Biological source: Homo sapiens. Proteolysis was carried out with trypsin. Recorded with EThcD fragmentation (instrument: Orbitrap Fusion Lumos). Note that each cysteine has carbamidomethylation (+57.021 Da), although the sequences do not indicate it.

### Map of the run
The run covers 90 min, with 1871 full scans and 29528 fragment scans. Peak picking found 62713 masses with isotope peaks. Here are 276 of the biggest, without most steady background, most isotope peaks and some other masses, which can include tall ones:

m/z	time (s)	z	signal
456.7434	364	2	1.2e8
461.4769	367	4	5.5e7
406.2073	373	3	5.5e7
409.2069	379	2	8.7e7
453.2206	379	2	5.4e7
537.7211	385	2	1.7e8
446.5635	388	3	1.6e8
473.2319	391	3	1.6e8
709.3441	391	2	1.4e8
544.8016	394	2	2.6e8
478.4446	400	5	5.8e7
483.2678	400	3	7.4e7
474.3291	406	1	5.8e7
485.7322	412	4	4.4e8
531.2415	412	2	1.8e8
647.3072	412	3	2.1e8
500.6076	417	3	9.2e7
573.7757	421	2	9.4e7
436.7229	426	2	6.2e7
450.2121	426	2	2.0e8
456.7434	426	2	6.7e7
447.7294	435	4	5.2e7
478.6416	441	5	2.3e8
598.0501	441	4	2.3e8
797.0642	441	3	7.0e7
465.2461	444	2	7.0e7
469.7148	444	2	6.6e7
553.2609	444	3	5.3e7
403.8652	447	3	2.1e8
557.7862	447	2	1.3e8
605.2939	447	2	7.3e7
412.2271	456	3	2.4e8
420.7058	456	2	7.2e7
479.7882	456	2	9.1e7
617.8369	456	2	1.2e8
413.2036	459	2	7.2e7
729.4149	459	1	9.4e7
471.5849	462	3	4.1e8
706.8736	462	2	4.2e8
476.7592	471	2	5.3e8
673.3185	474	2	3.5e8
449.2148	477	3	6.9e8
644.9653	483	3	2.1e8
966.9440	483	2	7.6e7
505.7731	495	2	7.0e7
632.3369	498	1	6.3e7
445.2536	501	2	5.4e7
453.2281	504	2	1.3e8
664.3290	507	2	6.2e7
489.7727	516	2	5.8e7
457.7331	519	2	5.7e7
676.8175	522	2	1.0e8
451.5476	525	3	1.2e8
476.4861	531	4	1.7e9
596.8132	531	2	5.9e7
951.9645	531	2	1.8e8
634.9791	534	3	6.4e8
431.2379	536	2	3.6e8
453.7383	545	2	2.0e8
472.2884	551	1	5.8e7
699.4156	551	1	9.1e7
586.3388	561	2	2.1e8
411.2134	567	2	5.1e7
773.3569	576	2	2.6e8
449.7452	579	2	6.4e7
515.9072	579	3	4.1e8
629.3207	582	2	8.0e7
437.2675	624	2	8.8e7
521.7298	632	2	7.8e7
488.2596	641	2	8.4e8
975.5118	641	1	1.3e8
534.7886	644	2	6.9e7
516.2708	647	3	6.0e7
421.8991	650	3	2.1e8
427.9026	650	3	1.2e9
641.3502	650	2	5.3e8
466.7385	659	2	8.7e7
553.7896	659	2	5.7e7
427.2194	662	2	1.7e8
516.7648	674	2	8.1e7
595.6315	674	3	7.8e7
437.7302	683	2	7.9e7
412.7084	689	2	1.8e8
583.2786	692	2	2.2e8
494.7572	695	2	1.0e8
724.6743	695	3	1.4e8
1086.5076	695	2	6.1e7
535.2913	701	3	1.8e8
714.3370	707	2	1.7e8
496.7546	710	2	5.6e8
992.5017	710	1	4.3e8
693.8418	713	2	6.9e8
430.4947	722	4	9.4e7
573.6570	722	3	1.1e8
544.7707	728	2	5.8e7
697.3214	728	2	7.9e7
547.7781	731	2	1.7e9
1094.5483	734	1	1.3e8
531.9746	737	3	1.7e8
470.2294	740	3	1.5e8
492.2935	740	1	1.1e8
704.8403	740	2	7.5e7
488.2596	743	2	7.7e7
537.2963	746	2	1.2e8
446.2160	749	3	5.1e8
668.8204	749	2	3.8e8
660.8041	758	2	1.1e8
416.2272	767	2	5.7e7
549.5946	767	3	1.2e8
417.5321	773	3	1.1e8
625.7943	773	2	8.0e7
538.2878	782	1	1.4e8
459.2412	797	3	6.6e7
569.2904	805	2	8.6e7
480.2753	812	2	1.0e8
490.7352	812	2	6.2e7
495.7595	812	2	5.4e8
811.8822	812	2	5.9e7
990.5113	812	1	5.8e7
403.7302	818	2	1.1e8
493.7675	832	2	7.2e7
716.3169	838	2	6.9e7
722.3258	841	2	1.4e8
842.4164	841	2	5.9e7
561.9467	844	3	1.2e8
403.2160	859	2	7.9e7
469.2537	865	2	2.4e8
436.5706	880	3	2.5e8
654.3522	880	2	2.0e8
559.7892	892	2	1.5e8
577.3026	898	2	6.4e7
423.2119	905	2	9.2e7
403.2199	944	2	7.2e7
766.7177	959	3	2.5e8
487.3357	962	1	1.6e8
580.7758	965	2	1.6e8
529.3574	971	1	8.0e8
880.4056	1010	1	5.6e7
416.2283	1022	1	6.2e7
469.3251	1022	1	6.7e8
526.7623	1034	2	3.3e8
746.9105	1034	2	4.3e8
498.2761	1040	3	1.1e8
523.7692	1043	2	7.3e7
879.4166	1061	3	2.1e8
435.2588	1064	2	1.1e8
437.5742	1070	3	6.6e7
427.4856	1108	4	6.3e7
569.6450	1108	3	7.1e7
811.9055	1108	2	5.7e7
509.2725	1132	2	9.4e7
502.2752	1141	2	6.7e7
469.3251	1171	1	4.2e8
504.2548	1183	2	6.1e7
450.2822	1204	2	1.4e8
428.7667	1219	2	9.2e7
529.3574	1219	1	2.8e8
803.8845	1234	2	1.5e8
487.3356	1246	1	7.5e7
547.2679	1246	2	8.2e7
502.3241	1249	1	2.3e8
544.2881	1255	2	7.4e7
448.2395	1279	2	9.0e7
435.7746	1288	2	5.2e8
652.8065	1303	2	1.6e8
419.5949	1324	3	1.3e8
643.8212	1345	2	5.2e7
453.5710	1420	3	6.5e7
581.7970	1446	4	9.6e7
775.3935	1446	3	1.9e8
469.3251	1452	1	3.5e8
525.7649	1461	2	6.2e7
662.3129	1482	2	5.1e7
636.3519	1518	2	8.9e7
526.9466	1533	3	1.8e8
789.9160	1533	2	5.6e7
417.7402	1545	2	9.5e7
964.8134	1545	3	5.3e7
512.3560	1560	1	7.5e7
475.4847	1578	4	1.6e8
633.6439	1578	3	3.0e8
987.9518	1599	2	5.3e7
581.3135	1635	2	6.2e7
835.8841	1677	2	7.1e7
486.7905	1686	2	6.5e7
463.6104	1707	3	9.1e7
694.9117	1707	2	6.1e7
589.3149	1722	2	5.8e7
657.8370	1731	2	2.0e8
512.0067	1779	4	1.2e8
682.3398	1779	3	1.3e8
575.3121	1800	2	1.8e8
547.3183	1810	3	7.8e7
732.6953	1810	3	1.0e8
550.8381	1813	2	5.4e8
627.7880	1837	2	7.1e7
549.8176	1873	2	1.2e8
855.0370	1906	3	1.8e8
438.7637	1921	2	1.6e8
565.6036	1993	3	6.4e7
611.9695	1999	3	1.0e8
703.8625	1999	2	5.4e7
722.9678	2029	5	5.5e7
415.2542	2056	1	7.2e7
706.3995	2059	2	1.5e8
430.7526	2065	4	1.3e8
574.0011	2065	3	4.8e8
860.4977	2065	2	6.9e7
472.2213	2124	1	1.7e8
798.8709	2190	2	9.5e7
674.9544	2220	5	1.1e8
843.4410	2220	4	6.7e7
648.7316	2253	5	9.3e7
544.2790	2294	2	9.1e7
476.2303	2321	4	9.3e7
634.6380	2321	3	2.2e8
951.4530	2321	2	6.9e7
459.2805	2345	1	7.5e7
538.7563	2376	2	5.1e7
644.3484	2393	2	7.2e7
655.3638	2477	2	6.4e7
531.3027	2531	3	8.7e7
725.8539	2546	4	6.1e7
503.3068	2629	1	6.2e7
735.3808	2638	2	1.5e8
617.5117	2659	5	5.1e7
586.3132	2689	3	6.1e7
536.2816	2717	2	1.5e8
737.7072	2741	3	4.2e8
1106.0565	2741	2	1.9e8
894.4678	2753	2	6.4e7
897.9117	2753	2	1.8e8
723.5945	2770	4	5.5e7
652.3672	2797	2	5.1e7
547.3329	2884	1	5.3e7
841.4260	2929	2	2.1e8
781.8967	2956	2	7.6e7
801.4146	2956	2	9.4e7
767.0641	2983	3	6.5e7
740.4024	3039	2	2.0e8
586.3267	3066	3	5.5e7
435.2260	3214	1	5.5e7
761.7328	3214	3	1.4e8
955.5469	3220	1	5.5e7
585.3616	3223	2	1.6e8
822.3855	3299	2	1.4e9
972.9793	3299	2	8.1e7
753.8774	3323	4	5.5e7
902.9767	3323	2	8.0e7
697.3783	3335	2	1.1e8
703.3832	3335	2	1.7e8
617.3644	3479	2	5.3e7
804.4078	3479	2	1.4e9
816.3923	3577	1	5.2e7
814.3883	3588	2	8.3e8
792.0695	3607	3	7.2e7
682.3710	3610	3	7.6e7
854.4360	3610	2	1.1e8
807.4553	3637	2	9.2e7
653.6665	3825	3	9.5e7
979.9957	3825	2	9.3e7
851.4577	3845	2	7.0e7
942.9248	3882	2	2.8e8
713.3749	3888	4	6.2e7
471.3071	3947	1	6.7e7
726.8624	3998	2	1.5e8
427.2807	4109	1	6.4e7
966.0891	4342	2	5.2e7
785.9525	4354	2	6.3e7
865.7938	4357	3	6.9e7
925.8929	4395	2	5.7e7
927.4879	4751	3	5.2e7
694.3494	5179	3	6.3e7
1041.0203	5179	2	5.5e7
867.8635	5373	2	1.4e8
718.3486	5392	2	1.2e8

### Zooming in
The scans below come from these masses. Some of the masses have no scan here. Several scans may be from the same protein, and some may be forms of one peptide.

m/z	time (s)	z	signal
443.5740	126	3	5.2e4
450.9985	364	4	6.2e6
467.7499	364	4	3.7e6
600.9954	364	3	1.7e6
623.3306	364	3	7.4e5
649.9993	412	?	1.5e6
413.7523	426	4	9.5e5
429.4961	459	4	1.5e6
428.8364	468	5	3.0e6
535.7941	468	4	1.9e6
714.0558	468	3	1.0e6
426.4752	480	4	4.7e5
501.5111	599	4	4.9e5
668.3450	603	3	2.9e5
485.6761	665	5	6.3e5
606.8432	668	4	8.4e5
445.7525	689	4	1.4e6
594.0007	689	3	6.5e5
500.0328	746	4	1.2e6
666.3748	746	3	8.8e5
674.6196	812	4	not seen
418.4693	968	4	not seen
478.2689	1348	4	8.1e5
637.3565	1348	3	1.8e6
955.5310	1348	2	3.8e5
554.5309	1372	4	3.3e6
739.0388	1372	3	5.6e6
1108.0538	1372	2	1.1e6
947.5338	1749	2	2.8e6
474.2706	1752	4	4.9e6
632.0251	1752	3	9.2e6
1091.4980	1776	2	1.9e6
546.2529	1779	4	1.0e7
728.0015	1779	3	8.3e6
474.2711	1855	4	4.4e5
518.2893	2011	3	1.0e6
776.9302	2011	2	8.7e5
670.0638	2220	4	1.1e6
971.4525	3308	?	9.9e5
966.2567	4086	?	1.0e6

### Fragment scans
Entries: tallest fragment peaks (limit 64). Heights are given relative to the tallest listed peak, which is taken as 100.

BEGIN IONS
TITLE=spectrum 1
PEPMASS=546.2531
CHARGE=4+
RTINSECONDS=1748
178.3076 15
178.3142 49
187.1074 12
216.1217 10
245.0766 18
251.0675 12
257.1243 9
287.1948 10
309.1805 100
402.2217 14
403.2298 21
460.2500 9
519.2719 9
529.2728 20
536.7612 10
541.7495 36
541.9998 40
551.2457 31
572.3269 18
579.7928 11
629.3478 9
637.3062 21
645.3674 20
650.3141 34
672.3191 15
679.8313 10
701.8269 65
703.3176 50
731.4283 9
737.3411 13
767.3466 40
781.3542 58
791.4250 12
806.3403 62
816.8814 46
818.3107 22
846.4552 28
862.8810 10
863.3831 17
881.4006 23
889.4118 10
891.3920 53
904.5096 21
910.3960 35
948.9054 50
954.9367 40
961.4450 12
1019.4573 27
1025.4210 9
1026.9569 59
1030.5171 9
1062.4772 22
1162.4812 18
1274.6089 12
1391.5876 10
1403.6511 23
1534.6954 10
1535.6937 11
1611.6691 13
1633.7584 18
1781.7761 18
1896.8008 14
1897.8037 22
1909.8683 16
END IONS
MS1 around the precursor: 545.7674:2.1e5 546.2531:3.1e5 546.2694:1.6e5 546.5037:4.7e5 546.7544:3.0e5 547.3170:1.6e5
Proposed peptides:
1) QEFEVMEDHAGTYGLGDRK: confident
Annotation: 245.0766 is ED internal, 287.1948 is z2, 402.2217 is z3, 403.2298 is z3+H, 460.2500 is z4+H, 519.2719 is y10²⁺, 541.7495 is precursor-H2O⁴⁺, 541.9998 is precursor-NH3⁴⁺, 551.2457 is c4, 572.3269 is z5, 579.7928 is z11²⁺, 629.3478 is z6, 637.3062 is z12²⁺, 645.3674 is y6, 650.3141 is c5, 701.8269 is z13²⁺, 767.3466 is z14²⁺, 781.3542 is c6, 806.3403 is c14²⁺, 816.8814 is z15²⁺, 862.8810 is c15²⁺, 863.3831 is c15²⁺ M+1, 881.4006 is z16²⁺, 889.4118 is y16²⁺, 891.3920 is c16²⁺, 910.3960 is c7, 948.9054 is c17²⁺, 954.9367 is z17²⁺, 1019.4573 is z18²⁺, 1025.4210 is c8, 1026.9569 is c18²⁺, 1162.4812 is c9, 1274.6089 is z12+H, 1391.5876 is c12, 1403.6511 is z13+H, 1534.6954 is z14+H, 1535.6937 is z14+H M+1, 1611.6691 is c14, 1633.7584 is z15+H, 1781.7761 is c16, 1896.8008 is c17, 1897.8037 is c17 M+1, 1909.8683 is z17+H

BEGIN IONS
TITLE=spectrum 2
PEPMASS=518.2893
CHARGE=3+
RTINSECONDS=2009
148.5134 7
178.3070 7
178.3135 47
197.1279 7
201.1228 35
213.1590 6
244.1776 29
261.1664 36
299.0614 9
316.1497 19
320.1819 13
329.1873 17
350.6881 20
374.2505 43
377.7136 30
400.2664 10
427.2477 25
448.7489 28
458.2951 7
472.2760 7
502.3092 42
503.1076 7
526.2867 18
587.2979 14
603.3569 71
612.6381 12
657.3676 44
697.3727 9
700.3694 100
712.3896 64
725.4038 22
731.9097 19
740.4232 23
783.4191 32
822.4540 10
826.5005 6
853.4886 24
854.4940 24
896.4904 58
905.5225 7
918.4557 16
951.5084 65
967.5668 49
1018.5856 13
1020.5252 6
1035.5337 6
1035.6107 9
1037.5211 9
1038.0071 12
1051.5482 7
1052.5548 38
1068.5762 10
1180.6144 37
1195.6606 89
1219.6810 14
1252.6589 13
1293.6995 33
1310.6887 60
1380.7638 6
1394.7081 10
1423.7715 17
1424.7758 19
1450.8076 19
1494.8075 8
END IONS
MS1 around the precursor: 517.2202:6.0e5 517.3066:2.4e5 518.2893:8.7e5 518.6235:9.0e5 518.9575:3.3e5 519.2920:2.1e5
Proposed peptides:
1) SRLQTAPVPMPDLK: confident
Annotation: 197.1279 is PV internal, 244.1776 is z2, 261.1664 is c2, 320.1819 is b6-H2O²⁺, 329.1873 is b6²⁺, 350.6881 is y6²⁺, 374.2505 is c3, 377.7136 is b7²⁺, 427.2477 is b8²⁺, 448.7489 is y8²⁺, 472.2760 is y4, 502.3092 is c4, 587.2979 is z5, 603.3569 is c5, 657.3676 is b6, 700.3694 is y6, 712.3896 is c13²⁺, 725.4038 is z13²⁺, 783.4191 is z7, 853.4886 is b8, 854.4940 is b8 M+1, 896.4904 is y8, 951.5084 is z9, 967.5668 is c9, 1051.5482 is y10-NH3, 1052.5548 is z10, 1068.5762 is y10, 1180.6144 is z11, 1195.6606 is c11, 1293.6995 is z12, 1310.6887 is c12, 1423.7715 is c13, 1424.7758 is c13 M+1, 1450.8076 is z13+H

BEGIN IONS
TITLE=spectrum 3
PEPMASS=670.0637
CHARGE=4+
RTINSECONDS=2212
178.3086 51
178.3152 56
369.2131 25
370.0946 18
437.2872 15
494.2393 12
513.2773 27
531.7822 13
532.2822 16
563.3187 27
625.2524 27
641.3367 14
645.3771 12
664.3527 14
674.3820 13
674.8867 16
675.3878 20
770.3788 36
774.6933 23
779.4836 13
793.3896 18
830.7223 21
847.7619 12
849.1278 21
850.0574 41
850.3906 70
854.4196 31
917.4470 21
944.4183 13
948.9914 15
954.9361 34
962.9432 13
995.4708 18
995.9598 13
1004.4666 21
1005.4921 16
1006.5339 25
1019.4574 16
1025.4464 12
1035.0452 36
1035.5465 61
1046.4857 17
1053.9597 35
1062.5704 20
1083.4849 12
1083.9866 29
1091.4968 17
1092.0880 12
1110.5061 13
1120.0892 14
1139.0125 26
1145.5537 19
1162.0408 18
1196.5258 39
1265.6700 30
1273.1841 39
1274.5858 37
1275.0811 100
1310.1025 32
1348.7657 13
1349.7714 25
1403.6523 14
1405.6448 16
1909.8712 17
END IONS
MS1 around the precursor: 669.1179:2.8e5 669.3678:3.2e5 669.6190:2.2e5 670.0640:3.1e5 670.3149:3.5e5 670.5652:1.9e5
Relative to scan 1, the neutral mass is about 495.24 Da heavier. Shared peaks include that scan's z17²⁺ and z18²⁺. Moved by the same mass, divided by the ion's charge: scan 1's c4 to 1046.4857 (c8 here), c5 to 1145.5537 (c9 here), c7 to 1405.6448 (c11 here), c14²⁺ to 1053.9597 (c18²⁺ here), c15²⁺ to 1110.5061 (c19²⁺ here).
Proposed peptides:
1) [Acetyl]-AEPRQEFEVMEDHAGTYGLGDRK: confident
Annotation: 513.2773 is c4, 641.3367 is c5, 770.3788 is c6, 774.6933 is z20³⁺, 850.0574 is c22³⁺, 850.3906 is c22³⁺ M+1, 917.4470 is c7, 954.9361 is z17²⁺, 962.9432 is y17²⁺, 1019.4574 is z18²⁺, 1025.4464 is c17²⁺, 1046.4857 is c8, 1053.9597 is c18²⁺, 1083.4849 is z19²⁺, 1083.9866 is z19²⁺ M+1, 1091.4968 is y19²⁺, 1110.5061 is c19²⁺, 1139.0125 is c20²⁺, 1145.5537 is c9, 1196.5258 is c21²⁺, 1274.5858 is c22²⁺, 1275.0811 is c22²⁺ M+1, 1403.6523 is z13+H, 1405.6448 is c11, 1909.8712 is z17+H

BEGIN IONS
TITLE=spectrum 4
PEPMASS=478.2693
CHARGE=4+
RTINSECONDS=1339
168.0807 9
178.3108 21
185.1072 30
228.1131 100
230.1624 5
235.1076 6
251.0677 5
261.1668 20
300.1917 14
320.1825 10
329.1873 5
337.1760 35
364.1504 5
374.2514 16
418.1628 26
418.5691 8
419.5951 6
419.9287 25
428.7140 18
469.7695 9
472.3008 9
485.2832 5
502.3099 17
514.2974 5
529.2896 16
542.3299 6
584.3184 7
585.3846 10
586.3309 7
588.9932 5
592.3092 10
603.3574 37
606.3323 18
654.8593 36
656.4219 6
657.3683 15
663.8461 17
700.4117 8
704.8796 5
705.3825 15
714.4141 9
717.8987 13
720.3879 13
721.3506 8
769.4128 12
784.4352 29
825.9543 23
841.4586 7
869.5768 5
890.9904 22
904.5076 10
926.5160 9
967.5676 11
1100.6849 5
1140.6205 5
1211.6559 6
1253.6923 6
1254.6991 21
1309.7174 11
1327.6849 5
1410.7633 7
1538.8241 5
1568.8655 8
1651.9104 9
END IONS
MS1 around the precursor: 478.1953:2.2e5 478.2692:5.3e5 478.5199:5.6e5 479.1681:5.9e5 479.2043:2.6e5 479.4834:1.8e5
Against scan 2, the neutral mass is about 357.20 Da heavier. The peaks in common include that scan's b6, b6²⁺, c2, c3, c4, c5 and c9. Moved by the same mass, divided by the ion's charge: that scan's c13²⁺ to 890.9904 (c16²⁺ here), y6²⁺ to 529.2896 (y9²⁺ here), y8 to 1253.6923 (y11 here), z7 to 1140.6205 (z10 here).
Proposed peptides:
1) SRLQTAPVPM[Oxidation]PDLKNVK: confident
Annotation: 230.1624 is z2, 261.1668 is c2, 320.1825 is b6-H2O²⁺, 329.1873 is b6²⁺, 374.2514 is c3, 418.5691 is y11³⁺, 472.3008 is z4, 485.2832 is b4, 502.3099 is c4, 529.2896 is y9²⁺, 585.3846 is z5, 586.3309 is b5, 603.3574 is c5, 606.3323 is c11²⁺, 654.8593 is z12²⁺, 657.3683 is b6, 663.8461 is c12²⁺, 700.4117 is z6, 704.8796 is y13-NH3²⁺, 705.3825 is z13²⁺, 720.3879 is c13²⁺, 769.4128 is z14²⁺, 784.4352 is c14²⁺, 825.9543 is z15²⁺, 841.4586 is c15²⁺, 890.9904 is c16²⁺, 967.5676 is c9, 1140.6205 is z10, 1211.6559 is c11, 1253.6923 is y11, 1309.7174 is z12+H, 1410.7633 is z13+H, 1538.8241 is z14+H, 1651.9104 is z15+H

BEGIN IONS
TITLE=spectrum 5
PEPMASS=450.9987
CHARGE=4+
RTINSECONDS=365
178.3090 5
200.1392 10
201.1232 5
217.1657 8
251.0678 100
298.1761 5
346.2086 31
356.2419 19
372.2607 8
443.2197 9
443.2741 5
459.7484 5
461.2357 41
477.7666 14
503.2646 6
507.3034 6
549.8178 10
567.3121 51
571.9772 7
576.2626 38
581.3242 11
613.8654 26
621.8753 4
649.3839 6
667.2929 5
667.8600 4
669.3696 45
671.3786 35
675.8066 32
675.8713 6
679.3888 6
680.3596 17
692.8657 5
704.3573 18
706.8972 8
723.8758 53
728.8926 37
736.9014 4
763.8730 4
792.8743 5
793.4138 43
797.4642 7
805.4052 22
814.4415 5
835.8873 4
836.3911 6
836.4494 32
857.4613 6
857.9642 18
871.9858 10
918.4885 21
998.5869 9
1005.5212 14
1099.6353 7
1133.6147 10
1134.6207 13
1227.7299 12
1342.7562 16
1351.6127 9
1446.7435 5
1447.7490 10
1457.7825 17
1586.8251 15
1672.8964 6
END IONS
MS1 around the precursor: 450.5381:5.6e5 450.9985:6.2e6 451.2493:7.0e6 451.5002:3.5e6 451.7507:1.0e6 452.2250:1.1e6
Proposed peptides:
1) AKEDDKTLSKEPSKPK: confident
Annotation: 200.1392 is b2, 201.1232 is LS internal, 217.1657 is c2, 346.2086 is c3, 356.2419 is z3, 372.2607 is y3, 443.2741 is z4, 459.7484 is c8²⁺, 461.2357 is c4, 503.2646 is c9²⁺, 507.3034 is y9²⁺, 549.8178 is z10²⁺, 567.3121 is c10²⁺, 571.9772 is z15³⁺, 576.2626 is c5, 613.8654 is z11²⁺, 621.8753 is y11²⁺, 669.3696 is z6, 671.3786 is z12²⁺, 679.3888 is y12²⁺, 680.3596 is c12²⁺, 704.3573 is c6, 723.8758 is c13²⁺, 728.8926 is z13²⁺, 736.9014 is y13²⁺, 793.4138 is z14²⁺, 797.4642 is z7, 805.4052 is c7, 836.4494 is c15²⁺, 857.4613 is z15²⁺, 918.4885 is c8, 998.5869 is z9+H, 1005.5212 is c9, 1099.6353 is z10+H, 1133.6147 is c10, 1134.6207 is c10 M+1, 1227.7299 is z11+H, 1342.7562 is z12+H, 1446.7435 is c13, 1457.7825 is z13+H, 1586.8251 is z14+H

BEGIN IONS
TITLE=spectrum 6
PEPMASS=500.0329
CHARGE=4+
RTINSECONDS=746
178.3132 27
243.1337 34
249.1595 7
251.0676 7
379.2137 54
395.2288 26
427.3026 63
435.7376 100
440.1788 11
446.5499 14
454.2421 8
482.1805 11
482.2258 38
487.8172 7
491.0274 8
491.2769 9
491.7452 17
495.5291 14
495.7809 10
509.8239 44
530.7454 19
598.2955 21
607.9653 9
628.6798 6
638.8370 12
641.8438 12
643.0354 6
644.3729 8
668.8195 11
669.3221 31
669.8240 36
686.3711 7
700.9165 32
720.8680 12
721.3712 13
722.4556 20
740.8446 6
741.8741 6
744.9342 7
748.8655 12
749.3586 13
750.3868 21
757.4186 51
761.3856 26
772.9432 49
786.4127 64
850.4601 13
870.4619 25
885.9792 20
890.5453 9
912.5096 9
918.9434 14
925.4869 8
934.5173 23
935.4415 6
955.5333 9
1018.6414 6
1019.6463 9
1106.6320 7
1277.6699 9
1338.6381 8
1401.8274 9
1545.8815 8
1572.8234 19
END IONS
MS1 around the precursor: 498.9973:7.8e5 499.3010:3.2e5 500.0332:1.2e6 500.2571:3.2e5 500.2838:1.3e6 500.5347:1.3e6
Proposed peptides:
1) IPAKTPPAPKTPPSSGEPPK: confident
Annotation: 427.3026 is c4, 454.2421 is z4, 495.5291 is precursor-H2O⁴⁺, 495.7809 is precursor-H2O⁴⁺ M+1, 509.8239 is c10²⁺, 598.2955 is z6, 628.6798 is y19³⁺, 638.8370 is z13²⁺, 686.3711 is y14-H2O²⁺, 700.9165 is c14²⁺, 722.4556 is c7, 772.9432 is c16²⁺, 786.4127 is z16²⁺, 850.4601 is z17²⁺, 890.5453 is c9, 934.5173 is c19²⁺, 1018.6414 is c10, 1277.6699 is z13+H, 1572.8234 is z16+H

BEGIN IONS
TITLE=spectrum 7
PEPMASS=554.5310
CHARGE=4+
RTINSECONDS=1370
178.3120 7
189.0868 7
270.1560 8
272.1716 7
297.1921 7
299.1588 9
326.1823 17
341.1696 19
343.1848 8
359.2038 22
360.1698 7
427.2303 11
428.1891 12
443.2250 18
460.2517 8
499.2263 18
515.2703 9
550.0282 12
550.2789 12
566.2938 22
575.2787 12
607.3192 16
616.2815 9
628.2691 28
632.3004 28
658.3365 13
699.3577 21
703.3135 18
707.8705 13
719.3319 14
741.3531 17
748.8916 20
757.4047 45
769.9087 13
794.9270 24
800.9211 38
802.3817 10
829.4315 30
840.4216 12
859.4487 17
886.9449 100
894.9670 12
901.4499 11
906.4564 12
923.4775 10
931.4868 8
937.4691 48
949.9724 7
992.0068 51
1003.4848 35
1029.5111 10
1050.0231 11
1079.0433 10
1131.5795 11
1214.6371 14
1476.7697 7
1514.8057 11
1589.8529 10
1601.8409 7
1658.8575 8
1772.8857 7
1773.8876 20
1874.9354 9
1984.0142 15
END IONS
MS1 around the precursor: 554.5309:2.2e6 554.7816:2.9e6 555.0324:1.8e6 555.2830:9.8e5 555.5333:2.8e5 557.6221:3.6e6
Proposed peptides:
1) TDHGAEIVYKSPVVSGDTSPR: confident
Annotation: 189.0868 is a2, 272.1716 is y2, 343.1848 is z3, 359.2038 is y3, 360.1698 is y7²⁺, 428.1891 is c4, 443.2250 is y4-NH3, 460.2517 is y4, 499.2263 is c5, 550.0282 is precursor-H2O⁴⁺, 550.2789 is precursor-NH3⁴⁺, 566.2938 is c10²⁺, 575.2787 is y5, 607.3192 is z12²⁺, 616.2815 is z6, 628.2691 is c6, 632.3004 is y6, 658.3365 is c12²⁺, 699.3577 is b13²⁺, 703.3135 is z7, 707.8705 is c13²⁺, 719.3319 is y7, 741.3531 is c7, 748.8916 is b14²⁺, 757.4047 is c14²⁺, 794.9270 is z15²⁺, 800.9211 is c15²⁺, 802.3817 is z8, 829.4315 is c16²⁺, 840.4216 is c8, 859.4487 is z16²⁺, 886.9449 is c17²⁺, 894.9670 is z17²⁺, 901.4499 is z9, 923.4775 is z18²⁺, 931.4868 is y18²⁺, 937.4691 is c18²⁺, 992.0068 is z19²⁺, 1003.4848 is c9, 1029.5111 is c20²⁺, 1131.5795 is c10, 1214.6371 is z12+H, 1476.7697 is z14+H, 1589.8529 is z15+H, 1772.8857 is c17, 1984.0142 is z19+H

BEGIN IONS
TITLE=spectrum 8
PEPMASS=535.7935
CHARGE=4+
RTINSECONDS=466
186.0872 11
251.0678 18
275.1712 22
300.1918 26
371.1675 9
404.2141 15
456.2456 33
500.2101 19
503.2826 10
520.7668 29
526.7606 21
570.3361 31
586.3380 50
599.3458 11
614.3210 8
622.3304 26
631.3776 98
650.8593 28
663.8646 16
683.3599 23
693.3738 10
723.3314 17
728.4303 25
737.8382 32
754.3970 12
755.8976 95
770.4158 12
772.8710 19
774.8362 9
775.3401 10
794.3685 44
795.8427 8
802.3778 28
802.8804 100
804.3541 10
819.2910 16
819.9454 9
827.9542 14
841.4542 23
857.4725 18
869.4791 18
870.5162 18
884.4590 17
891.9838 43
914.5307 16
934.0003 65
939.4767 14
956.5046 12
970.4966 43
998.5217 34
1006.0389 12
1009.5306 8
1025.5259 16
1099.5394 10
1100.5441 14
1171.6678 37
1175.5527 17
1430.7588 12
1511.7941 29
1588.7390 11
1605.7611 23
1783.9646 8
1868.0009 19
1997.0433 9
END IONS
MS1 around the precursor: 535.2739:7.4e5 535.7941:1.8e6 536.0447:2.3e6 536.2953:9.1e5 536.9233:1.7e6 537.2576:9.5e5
Proposed peptides:
1) KEEVKSPVKEEEKPQEVK: confident
Annotation: 275.1712 is c2, 404.2141 is c3, 503.2826 is y4, 586.3380 is c10²⁺, 614.3210 is z10²⁺, 622.3304 is y10²⁺, 631.3776 is c5, 650.8593 is c11²⁺, 728.4303 is y6, 755.8976 is z13²⁺, 819.9454 is z14²⁺, 827.9542 is y14²⁺, 841.4542 is z7, 857.4725 is y7, 869.4791 is z15²⁺, 891.9838 is c15²⁺, 914.5307 is c8, 934.0003 is z16²⁺, 939.4767 is b16-NH3²⁺, 956.5046 is c16²⁺, 970.4966 is z8, 998.5217 is z17²⁺, 1006.0389 is c17²⁺, 1099.5394 is z9, 1100.5441 is z9+H, 1171.6678 is c10, 1511.7941 is z13+H, 1868.0009 is z16+H, 1997.0433 is z17+H

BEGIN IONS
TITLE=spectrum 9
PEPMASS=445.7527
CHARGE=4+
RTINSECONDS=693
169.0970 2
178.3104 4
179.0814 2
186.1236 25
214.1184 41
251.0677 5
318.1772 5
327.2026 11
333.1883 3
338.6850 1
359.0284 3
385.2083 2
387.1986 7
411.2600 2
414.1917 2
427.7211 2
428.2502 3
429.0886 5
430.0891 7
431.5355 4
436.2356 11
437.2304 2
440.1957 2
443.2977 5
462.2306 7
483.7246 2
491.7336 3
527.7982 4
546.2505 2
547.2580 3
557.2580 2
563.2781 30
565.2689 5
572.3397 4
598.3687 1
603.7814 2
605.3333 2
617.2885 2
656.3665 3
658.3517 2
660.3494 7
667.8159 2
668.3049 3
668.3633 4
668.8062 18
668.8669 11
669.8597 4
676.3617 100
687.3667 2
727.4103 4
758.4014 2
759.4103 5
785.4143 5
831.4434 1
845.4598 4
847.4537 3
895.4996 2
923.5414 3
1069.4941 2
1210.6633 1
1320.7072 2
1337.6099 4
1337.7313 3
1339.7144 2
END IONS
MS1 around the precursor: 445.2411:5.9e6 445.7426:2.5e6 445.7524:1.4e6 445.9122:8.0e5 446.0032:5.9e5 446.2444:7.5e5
Proposed peptides:
1) SPLKEDAKAPEKEIPK: fairly confident
Annotation: 443.2977 is c4, 527.7982 is c10²⁺, 572.3397 is c5, 598.3687 is z5, 605.3333 is z11²⁺, 656.3665 is c12²⁺, 669.8597 is z12²⁺, 687.3667 is c6, 727.4103 is z6, 758.4014 is c7, 895.4996 is z8, 1210.6633 is z11+H, 1339.7144 is z12+H
Further peaks fit a co-eluting peptide: NVLTESAR [z=2] - 214.1184 is b2, 327.2026 is b3, 333.1883 is y3, 428.2502 is b4, 462.2306 is y4, 563.2781 is y5, 676.3617 is y6

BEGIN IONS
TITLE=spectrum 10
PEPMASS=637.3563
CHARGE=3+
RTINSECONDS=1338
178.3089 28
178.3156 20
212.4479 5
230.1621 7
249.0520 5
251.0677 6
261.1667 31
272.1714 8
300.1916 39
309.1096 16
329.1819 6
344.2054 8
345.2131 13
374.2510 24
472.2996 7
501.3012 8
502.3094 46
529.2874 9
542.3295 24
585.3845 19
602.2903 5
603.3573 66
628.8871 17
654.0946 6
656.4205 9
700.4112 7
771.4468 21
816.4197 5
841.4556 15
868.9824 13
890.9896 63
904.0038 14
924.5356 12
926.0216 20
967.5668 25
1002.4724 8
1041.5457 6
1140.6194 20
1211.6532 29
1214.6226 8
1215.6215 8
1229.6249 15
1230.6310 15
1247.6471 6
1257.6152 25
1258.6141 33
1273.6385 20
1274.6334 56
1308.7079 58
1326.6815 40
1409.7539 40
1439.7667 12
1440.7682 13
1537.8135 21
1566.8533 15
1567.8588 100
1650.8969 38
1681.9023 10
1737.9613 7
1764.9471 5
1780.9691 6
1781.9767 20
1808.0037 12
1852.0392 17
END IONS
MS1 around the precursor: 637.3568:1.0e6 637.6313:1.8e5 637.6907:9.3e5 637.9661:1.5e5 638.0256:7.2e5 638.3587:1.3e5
The same neutral mass as scan 4, at another charge and at about the same time. The peaks in common include that scan's c15²⁺, c16²⁺, y9²⁺, z2, z4, z5, z6 and z10.
Proposed peptides:
1) SRLQTAPVPM[Oxidation]PDLKNVK: confident
Annotation: 230.1621 is z2, 261.1667 is c2, 344.2054 is z3, 345.2131 is z3+H, 374.2510 is c3, 472.2996 is z4, 501.3012 is c4-H, 502.3094 is c4, 529.2874 is y9²⁺, 585.3845 is z5, 603.3573 is c5, 700.4112 is z6, 771.4468 is c7, 841.4556 is c15²⁺, 890.9896 is c16²⁺, 904.0038 is z16²⁺, 967.5668 is c9, 1041.5457 is z9, 1140.6194 is z10, 1211.6532 is c11, 1308.7079 is z12, 1326.6815 is c12, 1409.7539 is z13, 1439.7667 is c13, 1440.7682 is c13 M+1, 1537.8135 is z14, 1566.8533 is c14-H, 1567.8588 is c14, 1650.8969 is z15, 1681.9023 is c15, 1780.9691 is c16, 1808.0037 is z16+H

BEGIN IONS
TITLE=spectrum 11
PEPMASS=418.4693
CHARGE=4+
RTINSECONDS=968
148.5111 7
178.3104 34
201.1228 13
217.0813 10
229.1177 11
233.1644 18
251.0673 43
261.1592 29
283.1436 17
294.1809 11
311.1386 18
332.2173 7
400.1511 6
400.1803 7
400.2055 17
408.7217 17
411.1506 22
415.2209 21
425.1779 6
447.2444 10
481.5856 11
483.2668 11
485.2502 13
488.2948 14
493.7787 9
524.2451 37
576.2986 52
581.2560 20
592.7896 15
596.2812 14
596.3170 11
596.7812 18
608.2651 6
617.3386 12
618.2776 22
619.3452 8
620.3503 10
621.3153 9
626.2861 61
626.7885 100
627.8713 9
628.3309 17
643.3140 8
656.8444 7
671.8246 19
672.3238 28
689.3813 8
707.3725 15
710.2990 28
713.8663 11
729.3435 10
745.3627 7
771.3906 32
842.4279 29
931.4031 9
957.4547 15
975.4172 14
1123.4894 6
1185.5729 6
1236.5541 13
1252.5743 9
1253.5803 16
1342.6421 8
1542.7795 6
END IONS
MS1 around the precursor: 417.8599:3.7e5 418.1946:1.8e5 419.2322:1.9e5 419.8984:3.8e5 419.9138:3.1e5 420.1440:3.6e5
Proposed peptides:
1) DLNHVCVISETGKAK: confident
Annotation: 201.1228 is a2, 229.1177 is b2, 481.5856 is y13³⁺, 488.2948 is z5, 592.7896 is c10²⁺, 596.3170 is c5, 617.3386 is z6, 626.2861 is b11-NH3²⁺, 643.3140 is c11²⁺, 656.8444 is z12²⁺, 671.8246 is c12²⁺, 672.3238 is c12²⁺ M+1, 713.8663 is z13²⁺, 771.3906 is c14²⁺, 1342.6421 is c12

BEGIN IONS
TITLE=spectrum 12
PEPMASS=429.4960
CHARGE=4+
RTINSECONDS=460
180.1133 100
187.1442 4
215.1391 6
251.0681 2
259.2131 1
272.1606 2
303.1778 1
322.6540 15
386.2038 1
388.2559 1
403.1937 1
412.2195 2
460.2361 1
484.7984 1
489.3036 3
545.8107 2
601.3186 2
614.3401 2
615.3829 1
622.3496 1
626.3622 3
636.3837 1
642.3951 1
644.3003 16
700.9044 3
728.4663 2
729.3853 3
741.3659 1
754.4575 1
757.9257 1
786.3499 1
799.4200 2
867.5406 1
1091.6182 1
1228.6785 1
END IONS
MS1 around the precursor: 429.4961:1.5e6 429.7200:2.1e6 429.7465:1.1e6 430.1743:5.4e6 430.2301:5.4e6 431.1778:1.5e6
Proposed peptides:
1) KIETHKLTFRENAK: fairly confident
Annotation: 259.2131 is c2, 388.2559 is c3, 484.7984 is c8²⁺, 489.3036 is c4, 545.8107 is z9²⁺, 601.3186 is z5, 614.3401 is z10²⁺, 622.3496 is y10²⁺, 626.3622 is c5, 636.3837 is c10²⁺, 700.9044 is c11²⁺, 729.3853 is z12²⁺, 754.4575 is c6, 757.9257 is c12²⁺, 867.5406 is c7, 1091.6182 is z9+H, 1228.6785 is z10+H

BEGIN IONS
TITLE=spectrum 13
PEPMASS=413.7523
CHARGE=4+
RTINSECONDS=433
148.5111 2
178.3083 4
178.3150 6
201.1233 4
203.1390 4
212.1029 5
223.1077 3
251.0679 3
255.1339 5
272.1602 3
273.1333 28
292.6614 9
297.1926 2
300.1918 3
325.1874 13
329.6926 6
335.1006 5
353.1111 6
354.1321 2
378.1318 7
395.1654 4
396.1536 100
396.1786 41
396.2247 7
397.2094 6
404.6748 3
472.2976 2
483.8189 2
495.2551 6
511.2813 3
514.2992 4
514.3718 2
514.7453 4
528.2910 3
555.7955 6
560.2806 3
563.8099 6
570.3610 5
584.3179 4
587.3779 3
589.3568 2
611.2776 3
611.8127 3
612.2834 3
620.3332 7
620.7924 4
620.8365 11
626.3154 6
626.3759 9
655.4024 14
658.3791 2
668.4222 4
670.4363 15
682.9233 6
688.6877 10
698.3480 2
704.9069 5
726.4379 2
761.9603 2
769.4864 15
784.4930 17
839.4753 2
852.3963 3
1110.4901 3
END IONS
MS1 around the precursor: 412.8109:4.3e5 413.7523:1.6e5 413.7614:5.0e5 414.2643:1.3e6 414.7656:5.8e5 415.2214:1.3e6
Proposed peptides:
1) KVAVVRTPPKSPSSAK: fairly confident
Annotation: 201.1233 is y2-NH3, 203.1390 is z2+H, 514.3718 is c5, 560.2806 is z6, 682.9233 is c13²⁺, 704.9069 is z14²⁺, 726.4379 is c14²⁺, 761.9603 is c15²⁺

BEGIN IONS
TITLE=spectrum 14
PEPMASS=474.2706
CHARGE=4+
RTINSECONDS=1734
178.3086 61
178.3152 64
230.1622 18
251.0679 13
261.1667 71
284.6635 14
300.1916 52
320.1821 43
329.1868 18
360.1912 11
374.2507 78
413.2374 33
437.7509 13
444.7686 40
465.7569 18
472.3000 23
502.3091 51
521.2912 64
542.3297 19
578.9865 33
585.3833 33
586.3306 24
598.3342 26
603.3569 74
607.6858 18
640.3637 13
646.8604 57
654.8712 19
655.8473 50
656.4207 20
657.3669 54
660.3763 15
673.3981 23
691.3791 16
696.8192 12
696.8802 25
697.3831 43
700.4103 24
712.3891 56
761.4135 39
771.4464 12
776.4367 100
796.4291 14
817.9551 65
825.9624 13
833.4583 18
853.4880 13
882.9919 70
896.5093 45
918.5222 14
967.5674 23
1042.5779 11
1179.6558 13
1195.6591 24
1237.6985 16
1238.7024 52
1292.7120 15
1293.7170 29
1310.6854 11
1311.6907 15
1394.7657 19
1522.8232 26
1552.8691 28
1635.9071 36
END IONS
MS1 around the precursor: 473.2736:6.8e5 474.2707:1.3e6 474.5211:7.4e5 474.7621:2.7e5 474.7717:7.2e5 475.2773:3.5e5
Relative to scan 10, this peptide measures about 15.99 Da lighter. The peaks in common include that scan's c4, c5, c7, c9, z2, z4, z5 and z6. Moved by the same mass, divided by the ion's charge: that scan's c11 to 1195.6591, c12 to 1310.6854, c15²⁺ to 833.4583, c16²⁺ to 882.9919, y9²⁺ to 521.2912.
Proposed peptides:
1) SRLQTAPVPMPDLKNVK: confident
Annotation: 230.1622 is z2, 261.1667 is c2, 284.6635 is b5-H2O²⁺, 320.1821 is b6-H2O²⁺, 329.1868 is b6²⁺, 374.2507 is c3, 413.2374 is y11³⁺, 472.3000 is z4, 502.3091 is c4, 521.2912 is y9²⁺, 585.3833 is z5, 586.3306 is b5, 598.3342 is c11²⁺, 603.3569 is c5, 646.8604 is z12²⁺, 654.8712 is y12²⁺, 655.8473 is c12²⁺, 657.3669 is b6, 696.8802 is y13-NH3²⁺, 697.3831 is z13²⁺, 700.4103 is z6, 712.3891 is c13²⁺, 761.4135 is z14²⁺, 771.4464 is c7, 776.4367 is c14²⁺, 817.9551 is z15²⁺, 825.9624 is y15²⁺, 833.4583 is c15²⁺, 853.4880 is b8, 882.9919 is c16²⁺, 967.5674 is c9, 1195.6591 is c11, 1237.6985 is y11, 1292.7120 is z12, 1293.7170 is z12+H, 1310.6854 is c12, 1311.6907 is c12 M+1, 1394.7657 is z13+H, 1522.8232 is z14+H, 1635.9071 is z15+H

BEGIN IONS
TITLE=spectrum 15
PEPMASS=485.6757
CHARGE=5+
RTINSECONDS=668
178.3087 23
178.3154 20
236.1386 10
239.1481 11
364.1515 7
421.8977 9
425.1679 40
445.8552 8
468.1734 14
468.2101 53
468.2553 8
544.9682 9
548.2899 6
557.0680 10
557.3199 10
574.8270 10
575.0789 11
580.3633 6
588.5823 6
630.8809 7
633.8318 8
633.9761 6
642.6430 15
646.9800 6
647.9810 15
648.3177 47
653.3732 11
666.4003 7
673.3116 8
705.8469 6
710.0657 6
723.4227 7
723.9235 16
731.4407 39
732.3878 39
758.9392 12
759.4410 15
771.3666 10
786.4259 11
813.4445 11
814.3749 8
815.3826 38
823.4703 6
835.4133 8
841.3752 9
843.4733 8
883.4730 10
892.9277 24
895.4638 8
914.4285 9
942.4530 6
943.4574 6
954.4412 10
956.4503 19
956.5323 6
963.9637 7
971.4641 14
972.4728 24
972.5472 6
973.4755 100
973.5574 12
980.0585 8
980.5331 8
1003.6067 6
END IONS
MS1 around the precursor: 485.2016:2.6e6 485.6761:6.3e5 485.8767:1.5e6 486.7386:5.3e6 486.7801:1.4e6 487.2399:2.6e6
Proposed peptides:
1) GAAPPGQKGQANATRIPAKTPPAPK: fairly confident
Annotation: 445.8552 is y22⁵⁺, 468.2553 is c6, 544.9682 is c17³⁺, 580.3633 is z11²⁺, 630.8809 is z12²⁺, 633.8318 is c14²⁺, 653.3732 is z19³⁺, 666.4003 is z13²⁺, 710.0657 is y21³⁺, 723.4227 is z14²⁺, 758.9392 is z15²⁺, 759.4410 is z15²⁺ M+1, 980.5331 is c11, 1003.6067 is z10

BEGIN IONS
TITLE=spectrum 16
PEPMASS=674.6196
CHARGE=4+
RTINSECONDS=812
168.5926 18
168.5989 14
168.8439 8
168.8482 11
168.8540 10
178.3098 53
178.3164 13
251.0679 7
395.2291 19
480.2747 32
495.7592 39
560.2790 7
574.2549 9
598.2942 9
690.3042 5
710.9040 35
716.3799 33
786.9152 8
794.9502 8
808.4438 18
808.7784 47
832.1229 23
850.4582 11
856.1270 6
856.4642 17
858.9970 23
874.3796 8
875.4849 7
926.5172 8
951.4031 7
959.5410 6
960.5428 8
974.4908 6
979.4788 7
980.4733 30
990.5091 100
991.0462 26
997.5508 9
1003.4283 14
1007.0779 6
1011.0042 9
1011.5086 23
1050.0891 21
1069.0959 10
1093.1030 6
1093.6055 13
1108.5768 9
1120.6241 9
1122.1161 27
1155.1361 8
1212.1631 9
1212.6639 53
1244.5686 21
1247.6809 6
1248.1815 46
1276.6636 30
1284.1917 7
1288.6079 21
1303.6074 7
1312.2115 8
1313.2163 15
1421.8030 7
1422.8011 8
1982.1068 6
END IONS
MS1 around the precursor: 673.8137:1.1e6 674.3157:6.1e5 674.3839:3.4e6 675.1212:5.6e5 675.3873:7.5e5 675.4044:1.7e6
Against scan 6, the neutral mass is about 698.35 Da heavier. The peaks in common include that scan's z6 and z17²⁺. Shifted by that mass, divided by the ion's charge: scan 6's c10²⁺ to 858.9970 (c17²⁺ here), c14²⁺ to 1050.0891 (c21²⁺ here), c16²⁺ to 1122.1161 (c23²⁺ here).
Proposed peptides:
1) GQANATRIPAKTPPAPKTPPSSGEPPK: confident
Annotation: 560.2790 is c6, 598.2942 is z6, 710.9040 is c14²⁺, 716.3799 is c7, 794.9502 is c16²⁺, 808.4438 is z24³⁺, 808.7784 is z24³⁺ M+1, 832.1229 is z25³⁺, 850.4582 is z17²⁺, 856.1270 is c26³⁺, 856.4642 is c26³⁺ M+1, 858.9970 is c17²⁺, 926.5172 is c9, 979.4788 is y10-NH3, 980.4733 is z10, 991.0462 is z20²⁺, 997.5508 is c10, 1050.0891 is c21²⁺, 1069.0959 is z21²⁺, 1093.6055 is c22²⁺, 1108.5768 is z11, 1122.1161 is c23²⁺, 1155.1361 is z23²⁺, 1212.1631 is z24²⁺, 1247.6809 is z25²⁺, 1276.6636 is z13, 1982.1068 is z20+H

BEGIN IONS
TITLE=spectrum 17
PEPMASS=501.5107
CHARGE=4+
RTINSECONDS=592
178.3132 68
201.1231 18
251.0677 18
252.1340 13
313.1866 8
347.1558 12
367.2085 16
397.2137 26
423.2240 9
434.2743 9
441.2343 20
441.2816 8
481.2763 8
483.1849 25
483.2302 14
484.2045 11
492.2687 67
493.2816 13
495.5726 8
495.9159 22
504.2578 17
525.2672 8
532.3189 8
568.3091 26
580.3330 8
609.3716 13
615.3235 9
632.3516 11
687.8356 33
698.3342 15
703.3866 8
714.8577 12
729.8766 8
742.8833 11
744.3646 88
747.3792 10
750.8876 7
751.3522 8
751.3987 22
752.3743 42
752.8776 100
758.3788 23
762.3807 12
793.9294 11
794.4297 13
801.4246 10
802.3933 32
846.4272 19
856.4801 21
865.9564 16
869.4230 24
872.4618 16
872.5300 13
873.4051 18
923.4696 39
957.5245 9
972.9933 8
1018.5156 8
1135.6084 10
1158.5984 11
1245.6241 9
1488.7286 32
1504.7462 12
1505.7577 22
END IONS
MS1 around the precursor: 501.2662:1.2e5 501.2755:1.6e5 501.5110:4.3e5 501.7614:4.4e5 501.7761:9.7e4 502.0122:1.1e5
Proposed peptides:
1) TPPAPKTPPSSGEPPKSGDR: fairly confident
Annotation: 313.1866 is c3, 481.2763 is c5, 568.3091 is c12²⁺, 609.3716 is c6, 698.3342 is z14²⁺, 729.8766 is c15²⁺, 762.3807 is z15²⁺, 793.9294 is c16²⁺, 794.4297 is c16²⁺ M+1, 846.4272 is z17²⁺, 865.9564 is c18²⁺, 869.4230 is z8, 923.4696 is c19²⁺, 1135.6084 is c12

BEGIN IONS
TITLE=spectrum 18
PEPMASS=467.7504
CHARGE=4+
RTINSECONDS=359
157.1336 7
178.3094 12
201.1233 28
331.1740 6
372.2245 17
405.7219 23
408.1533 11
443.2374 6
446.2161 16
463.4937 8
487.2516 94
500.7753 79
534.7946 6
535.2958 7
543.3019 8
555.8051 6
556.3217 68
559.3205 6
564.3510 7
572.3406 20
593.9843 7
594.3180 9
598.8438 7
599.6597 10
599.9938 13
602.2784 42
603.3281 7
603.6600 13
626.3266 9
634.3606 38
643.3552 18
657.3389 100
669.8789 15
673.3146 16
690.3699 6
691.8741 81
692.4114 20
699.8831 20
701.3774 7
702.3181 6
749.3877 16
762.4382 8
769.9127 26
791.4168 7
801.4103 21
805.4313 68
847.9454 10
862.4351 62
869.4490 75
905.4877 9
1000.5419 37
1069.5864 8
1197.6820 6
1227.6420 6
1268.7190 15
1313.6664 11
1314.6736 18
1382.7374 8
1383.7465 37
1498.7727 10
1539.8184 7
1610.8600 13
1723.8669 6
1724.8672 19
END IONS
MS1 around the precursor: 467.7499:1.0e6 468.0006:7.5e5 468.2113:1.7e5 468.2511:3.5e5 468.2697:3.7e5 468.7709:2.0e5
Proposed peptides:
1) KEPDDAKAKEPSKPAEK: confident
Annotation: 331.1740 is z3, 372.2245 is c3, 443.2374 is y8²⁺, 463.4937 is precursor-NH3⁴⁺, 487.2516 is c4, 500.7753 is c9²⁺, 534.7946 is z10²⁺, 535.2958 is z10²⁺ M+1, 556.3217 is z5, 572.3406 is y5, 598.8438 is z11²⁺, 602.2784 is c5, 634.3606 is z12²⁺, 643.3552 is z6, 657.3389 is c12²⁺, 673.3146 is c6, 691.8741 is z13²⁺, 699.8831 is y13²⁺, 749.3877 is z14²⁺, 769.9127 is c14²⁺, 801.4103 is c7, 805.4313 is c15²⁺, 862.4351 is z16²⁺, 869.4490 is z8, 1000.5419 is c9, 1069.5864 is z10+H, 1197.6820 is z11+H, 1268.7190 is z12+H, 1313.6664 is c12, 1382.7374 is z13, 1383.7465 is z13+H, 1498.7727 is z14+H, 1723.8669 is z16, 1724.8672 is z16+H

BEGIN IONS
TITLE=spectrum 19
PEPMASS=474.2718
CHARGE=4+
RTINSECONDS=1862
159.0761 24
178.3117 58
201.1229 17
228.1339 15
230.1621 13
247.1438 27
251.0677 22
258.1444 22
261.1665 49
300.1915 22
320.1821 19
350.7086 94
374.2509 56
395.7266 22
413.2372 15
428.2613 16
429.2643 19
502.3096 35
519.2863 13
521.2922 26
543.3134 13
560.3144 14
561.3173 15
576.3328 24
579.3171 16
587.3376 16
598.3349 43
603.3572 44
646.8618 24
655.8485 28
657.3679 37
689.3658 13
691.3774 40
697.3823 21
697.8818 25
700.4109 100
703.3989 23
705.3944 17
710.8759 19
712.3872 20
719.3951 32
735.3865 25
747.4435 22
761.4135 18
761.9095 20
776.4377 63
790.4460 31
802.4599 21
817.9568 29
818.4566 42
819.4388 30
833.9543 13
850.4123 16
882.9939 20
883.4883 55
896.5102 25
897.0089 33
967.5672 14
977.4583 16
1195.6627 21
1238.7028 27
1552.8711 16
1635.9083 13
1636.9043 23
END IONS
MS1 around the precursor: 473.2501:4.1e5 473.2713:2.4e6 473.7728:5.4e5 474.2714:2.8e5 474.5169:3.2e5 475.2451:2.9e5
The same precursor as scan 14, but 2 min later. Recurring here: that scan's y9²⁺, y11³⁺, z2, z6, z12²⁺, z13²⁺, z14²⁺ and z15²⁺.
Proposed peptides:
1) SRLQTAPVPMPDLKNVK: confident
Annotation: 230.1621 is z2, 261.1665 is c2, 320.1821 is b6-H2O²⁺, 350.7086 is z6²⁺, 374.2509 is c3, 413.2372 is y11³⁺, 502.3096 is c4, 521.2922 is y9²⁺, 598.3349 is c11²⁺, 603.3572 is c5, 646.8618 is z12²⁺, 655.8485 is c12²⁺, 657.3679 is b6, 697.3823 is z13²⁺, 697.8818 is z13²⁺ M+1, 700.4109 is z6, 705.3944 is y13²⁺, 712.3872 is c13²⁺, 761.4135 is z14²⁺, 761.9095 is z14²⁺ M+1, 776.4377 is c14²⁺, 817.9568 is z15²⁺, 818.4566 is z15²⁺ M+1, 882.9939 is c16²⁺, 967.5672 is c9, 1195.6627 is c11, 1635.9083 is z15+H, 1636.9043 is z15+H M+1

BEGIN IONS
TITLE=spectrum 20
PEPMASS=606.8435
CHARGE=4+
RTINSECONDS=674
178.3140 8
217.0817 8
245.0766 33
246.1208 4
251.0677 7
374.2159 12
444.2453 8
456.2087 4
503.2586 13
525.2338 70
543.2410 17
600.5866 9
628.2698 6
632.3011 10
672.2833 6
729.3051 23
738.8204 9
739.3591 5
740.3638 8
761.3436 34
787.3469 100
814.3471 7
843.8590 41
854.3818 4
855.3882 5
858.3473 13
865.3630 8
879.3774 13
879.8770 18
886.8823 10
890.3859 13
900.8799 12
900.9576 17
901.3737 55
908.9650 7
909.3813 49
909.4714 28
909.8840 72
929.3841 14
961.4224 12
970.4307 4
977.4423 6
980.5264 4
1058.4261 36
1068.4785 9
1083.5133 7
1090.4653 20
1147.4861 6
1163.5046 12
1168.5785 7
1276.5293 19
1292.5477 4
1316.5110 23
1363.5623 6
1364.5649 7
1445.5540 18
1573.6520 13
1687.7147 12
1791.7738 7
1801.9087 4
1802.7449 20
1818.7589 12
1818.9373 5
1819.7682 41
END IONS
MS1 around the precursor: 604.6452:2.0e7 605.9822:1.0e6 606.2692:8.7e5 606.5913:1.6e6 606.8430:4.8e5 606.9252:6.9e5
Proposed peptides:
1) GAAPPGQKGQANATRIPAKTPPAPK: tentative
Annotation: 980.5264 is c11

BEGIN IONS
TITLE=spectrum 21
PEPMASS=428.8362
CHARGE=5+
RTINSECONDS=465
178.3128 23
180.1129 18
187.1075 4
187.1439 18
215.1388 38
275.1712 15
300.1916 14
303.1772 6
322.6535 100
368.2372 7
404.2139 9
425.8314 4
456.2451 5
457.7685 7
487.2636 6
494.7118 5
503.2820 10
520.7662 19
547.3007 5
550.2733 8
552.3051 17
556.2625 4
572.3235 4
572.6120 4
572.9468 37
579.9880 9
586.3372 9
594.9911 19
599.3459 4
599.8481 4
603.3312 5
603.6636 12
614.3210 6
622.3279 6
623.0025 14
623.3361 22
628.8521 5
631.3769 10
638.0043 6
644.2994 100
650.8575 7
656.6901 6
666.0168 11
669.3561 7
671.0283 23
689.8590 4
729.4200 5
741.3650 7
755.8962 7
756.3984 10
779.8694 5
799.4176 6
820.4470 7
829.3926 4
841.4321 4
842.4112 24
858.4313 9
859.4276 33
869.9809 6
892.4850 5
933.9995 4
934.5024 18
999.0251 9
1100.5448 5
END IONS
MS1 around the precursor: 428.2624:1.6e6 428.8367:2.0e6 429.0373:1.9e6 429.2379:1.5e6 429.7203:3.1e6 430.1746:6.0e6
Same neutral mass as scan 8, at another charge and at about the same time. The peaks in common include scan 8's c5, c10²⁺, c11²⁺, y4, y10²⁺, z10²⁺, z13²⁺ and z16²⁺.
Proposed peptides:
1) KEEVKSPVKEEEKPQEVK: confident
Annotation: 275.1712 is c2, 404.2139 is c3, 457.7685 is c8²⁺, 487.2636 is z4, 503.2820 is y4, 550.2733 is z9²⁺, 552.3051 is y14³⁺, 579.9880 is z15³⁺, 586.3372 is c10²⁺, 594.9911 is c15³⁺, 614.3210 is z10²⁺, 622.3279 is y10²⁺, 623.0025 is z16³⁺, 623.3361 is z16³⁺ M+1, 631.3769 is c5, 638.0043 is c16³⁺, 650.8575 is c11²⁺, 666.0168 is z17³⁺, 671.0283 is c17³⁺, 755.8962 is z13²⁺, 756.3984 is z13²⁺ M+1, 933.9995 is z16²⁺, 1100.5448 is z9+H

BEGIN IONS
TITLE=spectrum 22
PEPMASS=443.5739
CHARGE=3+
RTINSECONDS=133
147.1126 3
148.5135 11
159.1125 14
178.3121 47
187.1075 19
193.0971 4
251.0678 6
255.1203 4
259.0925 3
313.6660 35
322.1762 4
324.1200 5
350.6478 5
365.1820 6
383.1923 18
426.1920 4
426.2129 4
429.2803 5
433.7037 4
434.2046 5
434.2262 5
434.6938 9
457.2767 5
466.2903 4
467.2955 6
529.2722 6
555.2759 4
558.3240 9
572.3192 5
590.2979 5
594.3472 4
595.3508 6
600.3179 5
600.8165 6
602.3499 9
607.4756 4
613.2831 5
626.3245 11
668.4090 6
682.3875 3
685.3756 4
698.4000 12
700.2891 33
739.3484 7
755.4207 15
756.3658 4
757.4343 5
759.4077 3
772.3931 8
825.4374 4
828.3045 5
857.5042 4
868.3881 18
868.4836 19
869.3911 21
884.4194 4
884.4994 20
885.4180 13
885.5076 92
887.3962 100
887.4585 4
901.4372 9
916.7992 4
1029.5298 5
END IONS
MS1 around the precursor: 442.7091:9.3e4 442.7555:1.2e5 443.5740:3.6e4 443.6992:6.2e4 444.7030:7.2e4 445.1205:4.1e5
Proposed peptides:
1) SPVKEEAKSPEK: fairly confident
Annotation: 147.1126 is y1, 187.1075 is y3²⁺, 322.1762 is z6²⁺, 429.2803 is c4, 558.3240 is c5, 572.3192 is z5, 600.3179 is c11²⁺, 600.8165 is c11²⁺ M+1, 772.3931 is z7, 901.4372 is z8, 1029.5298 is z9

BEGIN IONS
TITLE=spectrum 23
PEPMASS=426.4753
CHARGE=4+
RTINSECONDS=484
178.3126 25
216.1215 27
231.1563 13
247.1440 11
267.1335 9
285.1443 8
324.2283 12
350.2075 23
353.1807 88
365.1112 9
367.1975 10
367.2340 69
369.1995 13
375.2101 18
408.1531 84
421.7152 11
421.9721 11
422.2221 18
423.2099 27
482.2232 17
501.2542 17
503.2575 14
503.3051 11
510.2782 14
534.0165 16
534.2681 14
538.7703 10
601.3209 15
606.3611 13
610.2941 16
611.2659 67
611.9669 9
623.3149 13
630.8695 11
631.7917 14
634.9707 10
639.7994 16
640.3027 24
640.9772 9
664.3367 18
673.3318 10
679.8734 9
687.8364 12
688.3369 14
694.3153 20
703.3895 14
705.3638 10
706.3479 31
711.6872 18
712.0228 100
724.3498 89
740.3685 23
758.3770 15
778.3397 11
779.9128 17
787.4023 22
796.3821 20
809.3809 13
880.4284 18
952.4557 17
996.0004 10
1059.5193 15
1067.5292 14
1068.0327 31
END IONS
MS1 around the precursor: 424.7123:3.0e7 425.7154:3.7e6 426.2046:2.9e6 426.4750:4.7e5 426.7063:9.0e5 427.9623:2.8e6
Proposed peptides:
1) EEARSPADKFPEKAK: fairly confident
Annotation: 421.9721 is precursor-H2O⁴⁺, 422.2221 is precursor-NH3⁴⁺, 501.2542 is c9²⁺, 503.2575 is c4, 601.3209 is z11²⁺, 623.3149 is c11²⁺, 687.8364 is c12²⁺, 688.3369 is c12²⁺ M+1, 703.3895 is z6, 758.3770 is c7, 787.4023 is c14²⁺

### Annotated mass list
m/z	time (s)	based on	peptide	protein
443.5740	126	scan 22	SPVKEEAKSPEK	NEFH
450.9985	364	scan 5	AKEDDKTLSKEPSKPK	NEFH
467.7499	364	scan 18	KEPDDAKAKEPSKPAEK	NEFH
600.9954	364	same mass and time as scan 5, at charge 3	AKEDDKTLSKEPSKPK	NEFH
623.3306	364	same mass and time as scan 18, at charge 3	KEPDDAKAKEPSKPAEK	NEFH
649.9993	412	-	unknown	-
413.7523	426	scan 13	KVAVVRTPPKSPSSAK	MAPT
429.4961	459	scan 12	KIETHKLTFRENAK	MAPT
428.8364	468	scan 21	KEEVKSPVKEEEKPQEVK	NEFH
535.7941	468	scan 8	KEEVKSPVKEEEKPQEVK	NEFH
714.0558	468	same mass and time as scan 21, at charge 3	KEEVKSPVKEEEKPQEVK	NEFH
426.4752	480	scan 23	EEARSPADKFPEKAK	NEFH
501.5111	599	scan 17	TPPAPKTPPSSGEPPKSGDR	MAPT
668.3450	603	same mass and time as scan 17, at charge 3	TPPAPKTPPSSGEPPKSGDR	MAPT
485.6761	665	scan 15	GAAPPGQKGQANATRIPAKTPPAPK	MAPT
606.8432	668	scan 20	GAAPPGQKGQANATRIPAKTPPAPK (uncertain)	MAPT, if the peptide is right
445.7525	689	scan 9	SPLKEDAKAPEKEIPK	NEFH
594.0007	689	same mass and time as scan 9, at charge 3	SPLKEDAKAPEKEIPK	NEFH
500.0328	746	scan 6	IPAKTPPAPKTPPSSGEPPK	MAPT
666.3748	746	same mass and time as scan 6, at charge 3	IPAKTPPAPKTPPSSGEPPK	MAPT
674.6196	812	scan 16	GQANATRIPAKTPPAPKTPPSSGEPPK	MAPT
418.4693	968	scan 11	DLNHVCVISETGKAK	HPRT1
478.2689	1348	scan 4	SRLQTAPVPM[Oxidation]PDLKNVK	MAPT
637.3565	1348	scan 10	SRLQTAPVPM[Oxidation]PDLKNVK	MAPT
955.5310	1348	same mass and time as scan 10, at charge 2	SRLQTAPVPM[Oxidation]PDLKNVK	MAPT
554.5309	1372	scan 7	TDHGAEIVYKSPVVSGDTSPR	MAPT
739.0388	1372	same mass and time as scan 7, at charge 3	TDHGAEIVYKSPVVSGDTSPR	MAPT
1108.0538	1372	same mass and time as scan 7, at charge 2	TDHGAEIVYKSPVVSGDTSPR	MAPT
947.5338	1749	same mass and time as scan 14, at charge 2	SRLQTAPVPMPDLKNVK	MAPT
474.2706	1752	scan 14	SRLQTAPVPMPDLKNVK	MAPT
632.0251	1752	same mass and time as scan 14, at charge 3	SRLQTAPVPMPDLKNVK	MAPT
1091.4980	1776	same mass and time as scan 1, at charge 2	QEFEVMEDHAGTYGLGDRK	MAPT
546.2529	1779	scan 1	QEFEVMEDHAGTYGLGDRK	MAPT
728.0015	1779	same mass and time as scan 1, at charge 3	QEFEVMEDHAGTYGLGDRK	MAPT
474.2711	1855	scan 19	SRLQTAPVPMPDLKNVK	MAPT
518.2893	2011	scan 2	SRLQTAPVPMPDLK	MAPT
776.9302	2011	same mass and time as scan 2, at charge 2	SRLQTAPVPMPDLK	MAPT
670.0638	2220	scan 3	[Acetyl]-AEPRQEFEVMEDHAGTYGLGDRK	MAPT
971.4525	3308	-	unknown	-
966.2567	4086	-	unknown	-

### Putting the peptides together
- Scans 1, 2, 3, 4, 6, 7, 10, 12, 13, 14, 15, 16, 17 and 19: 11 peptides of Microtubule-associated protein tau (MAPT, P10636). These scans cover residues 2-24, 473-511, 542-574, 687-700 and 703-723 of its 758 residues. Scan 20 may belong here too.
- Scans 5, 8, 9, 18, 21, 22 and 23: 6 peptides of Neurofilament heavy polypeptide (NEFH, P12036). These scans cover residues 696-707, 772-786, 801-834, 931-947 and 975-990 of its 1020 residues.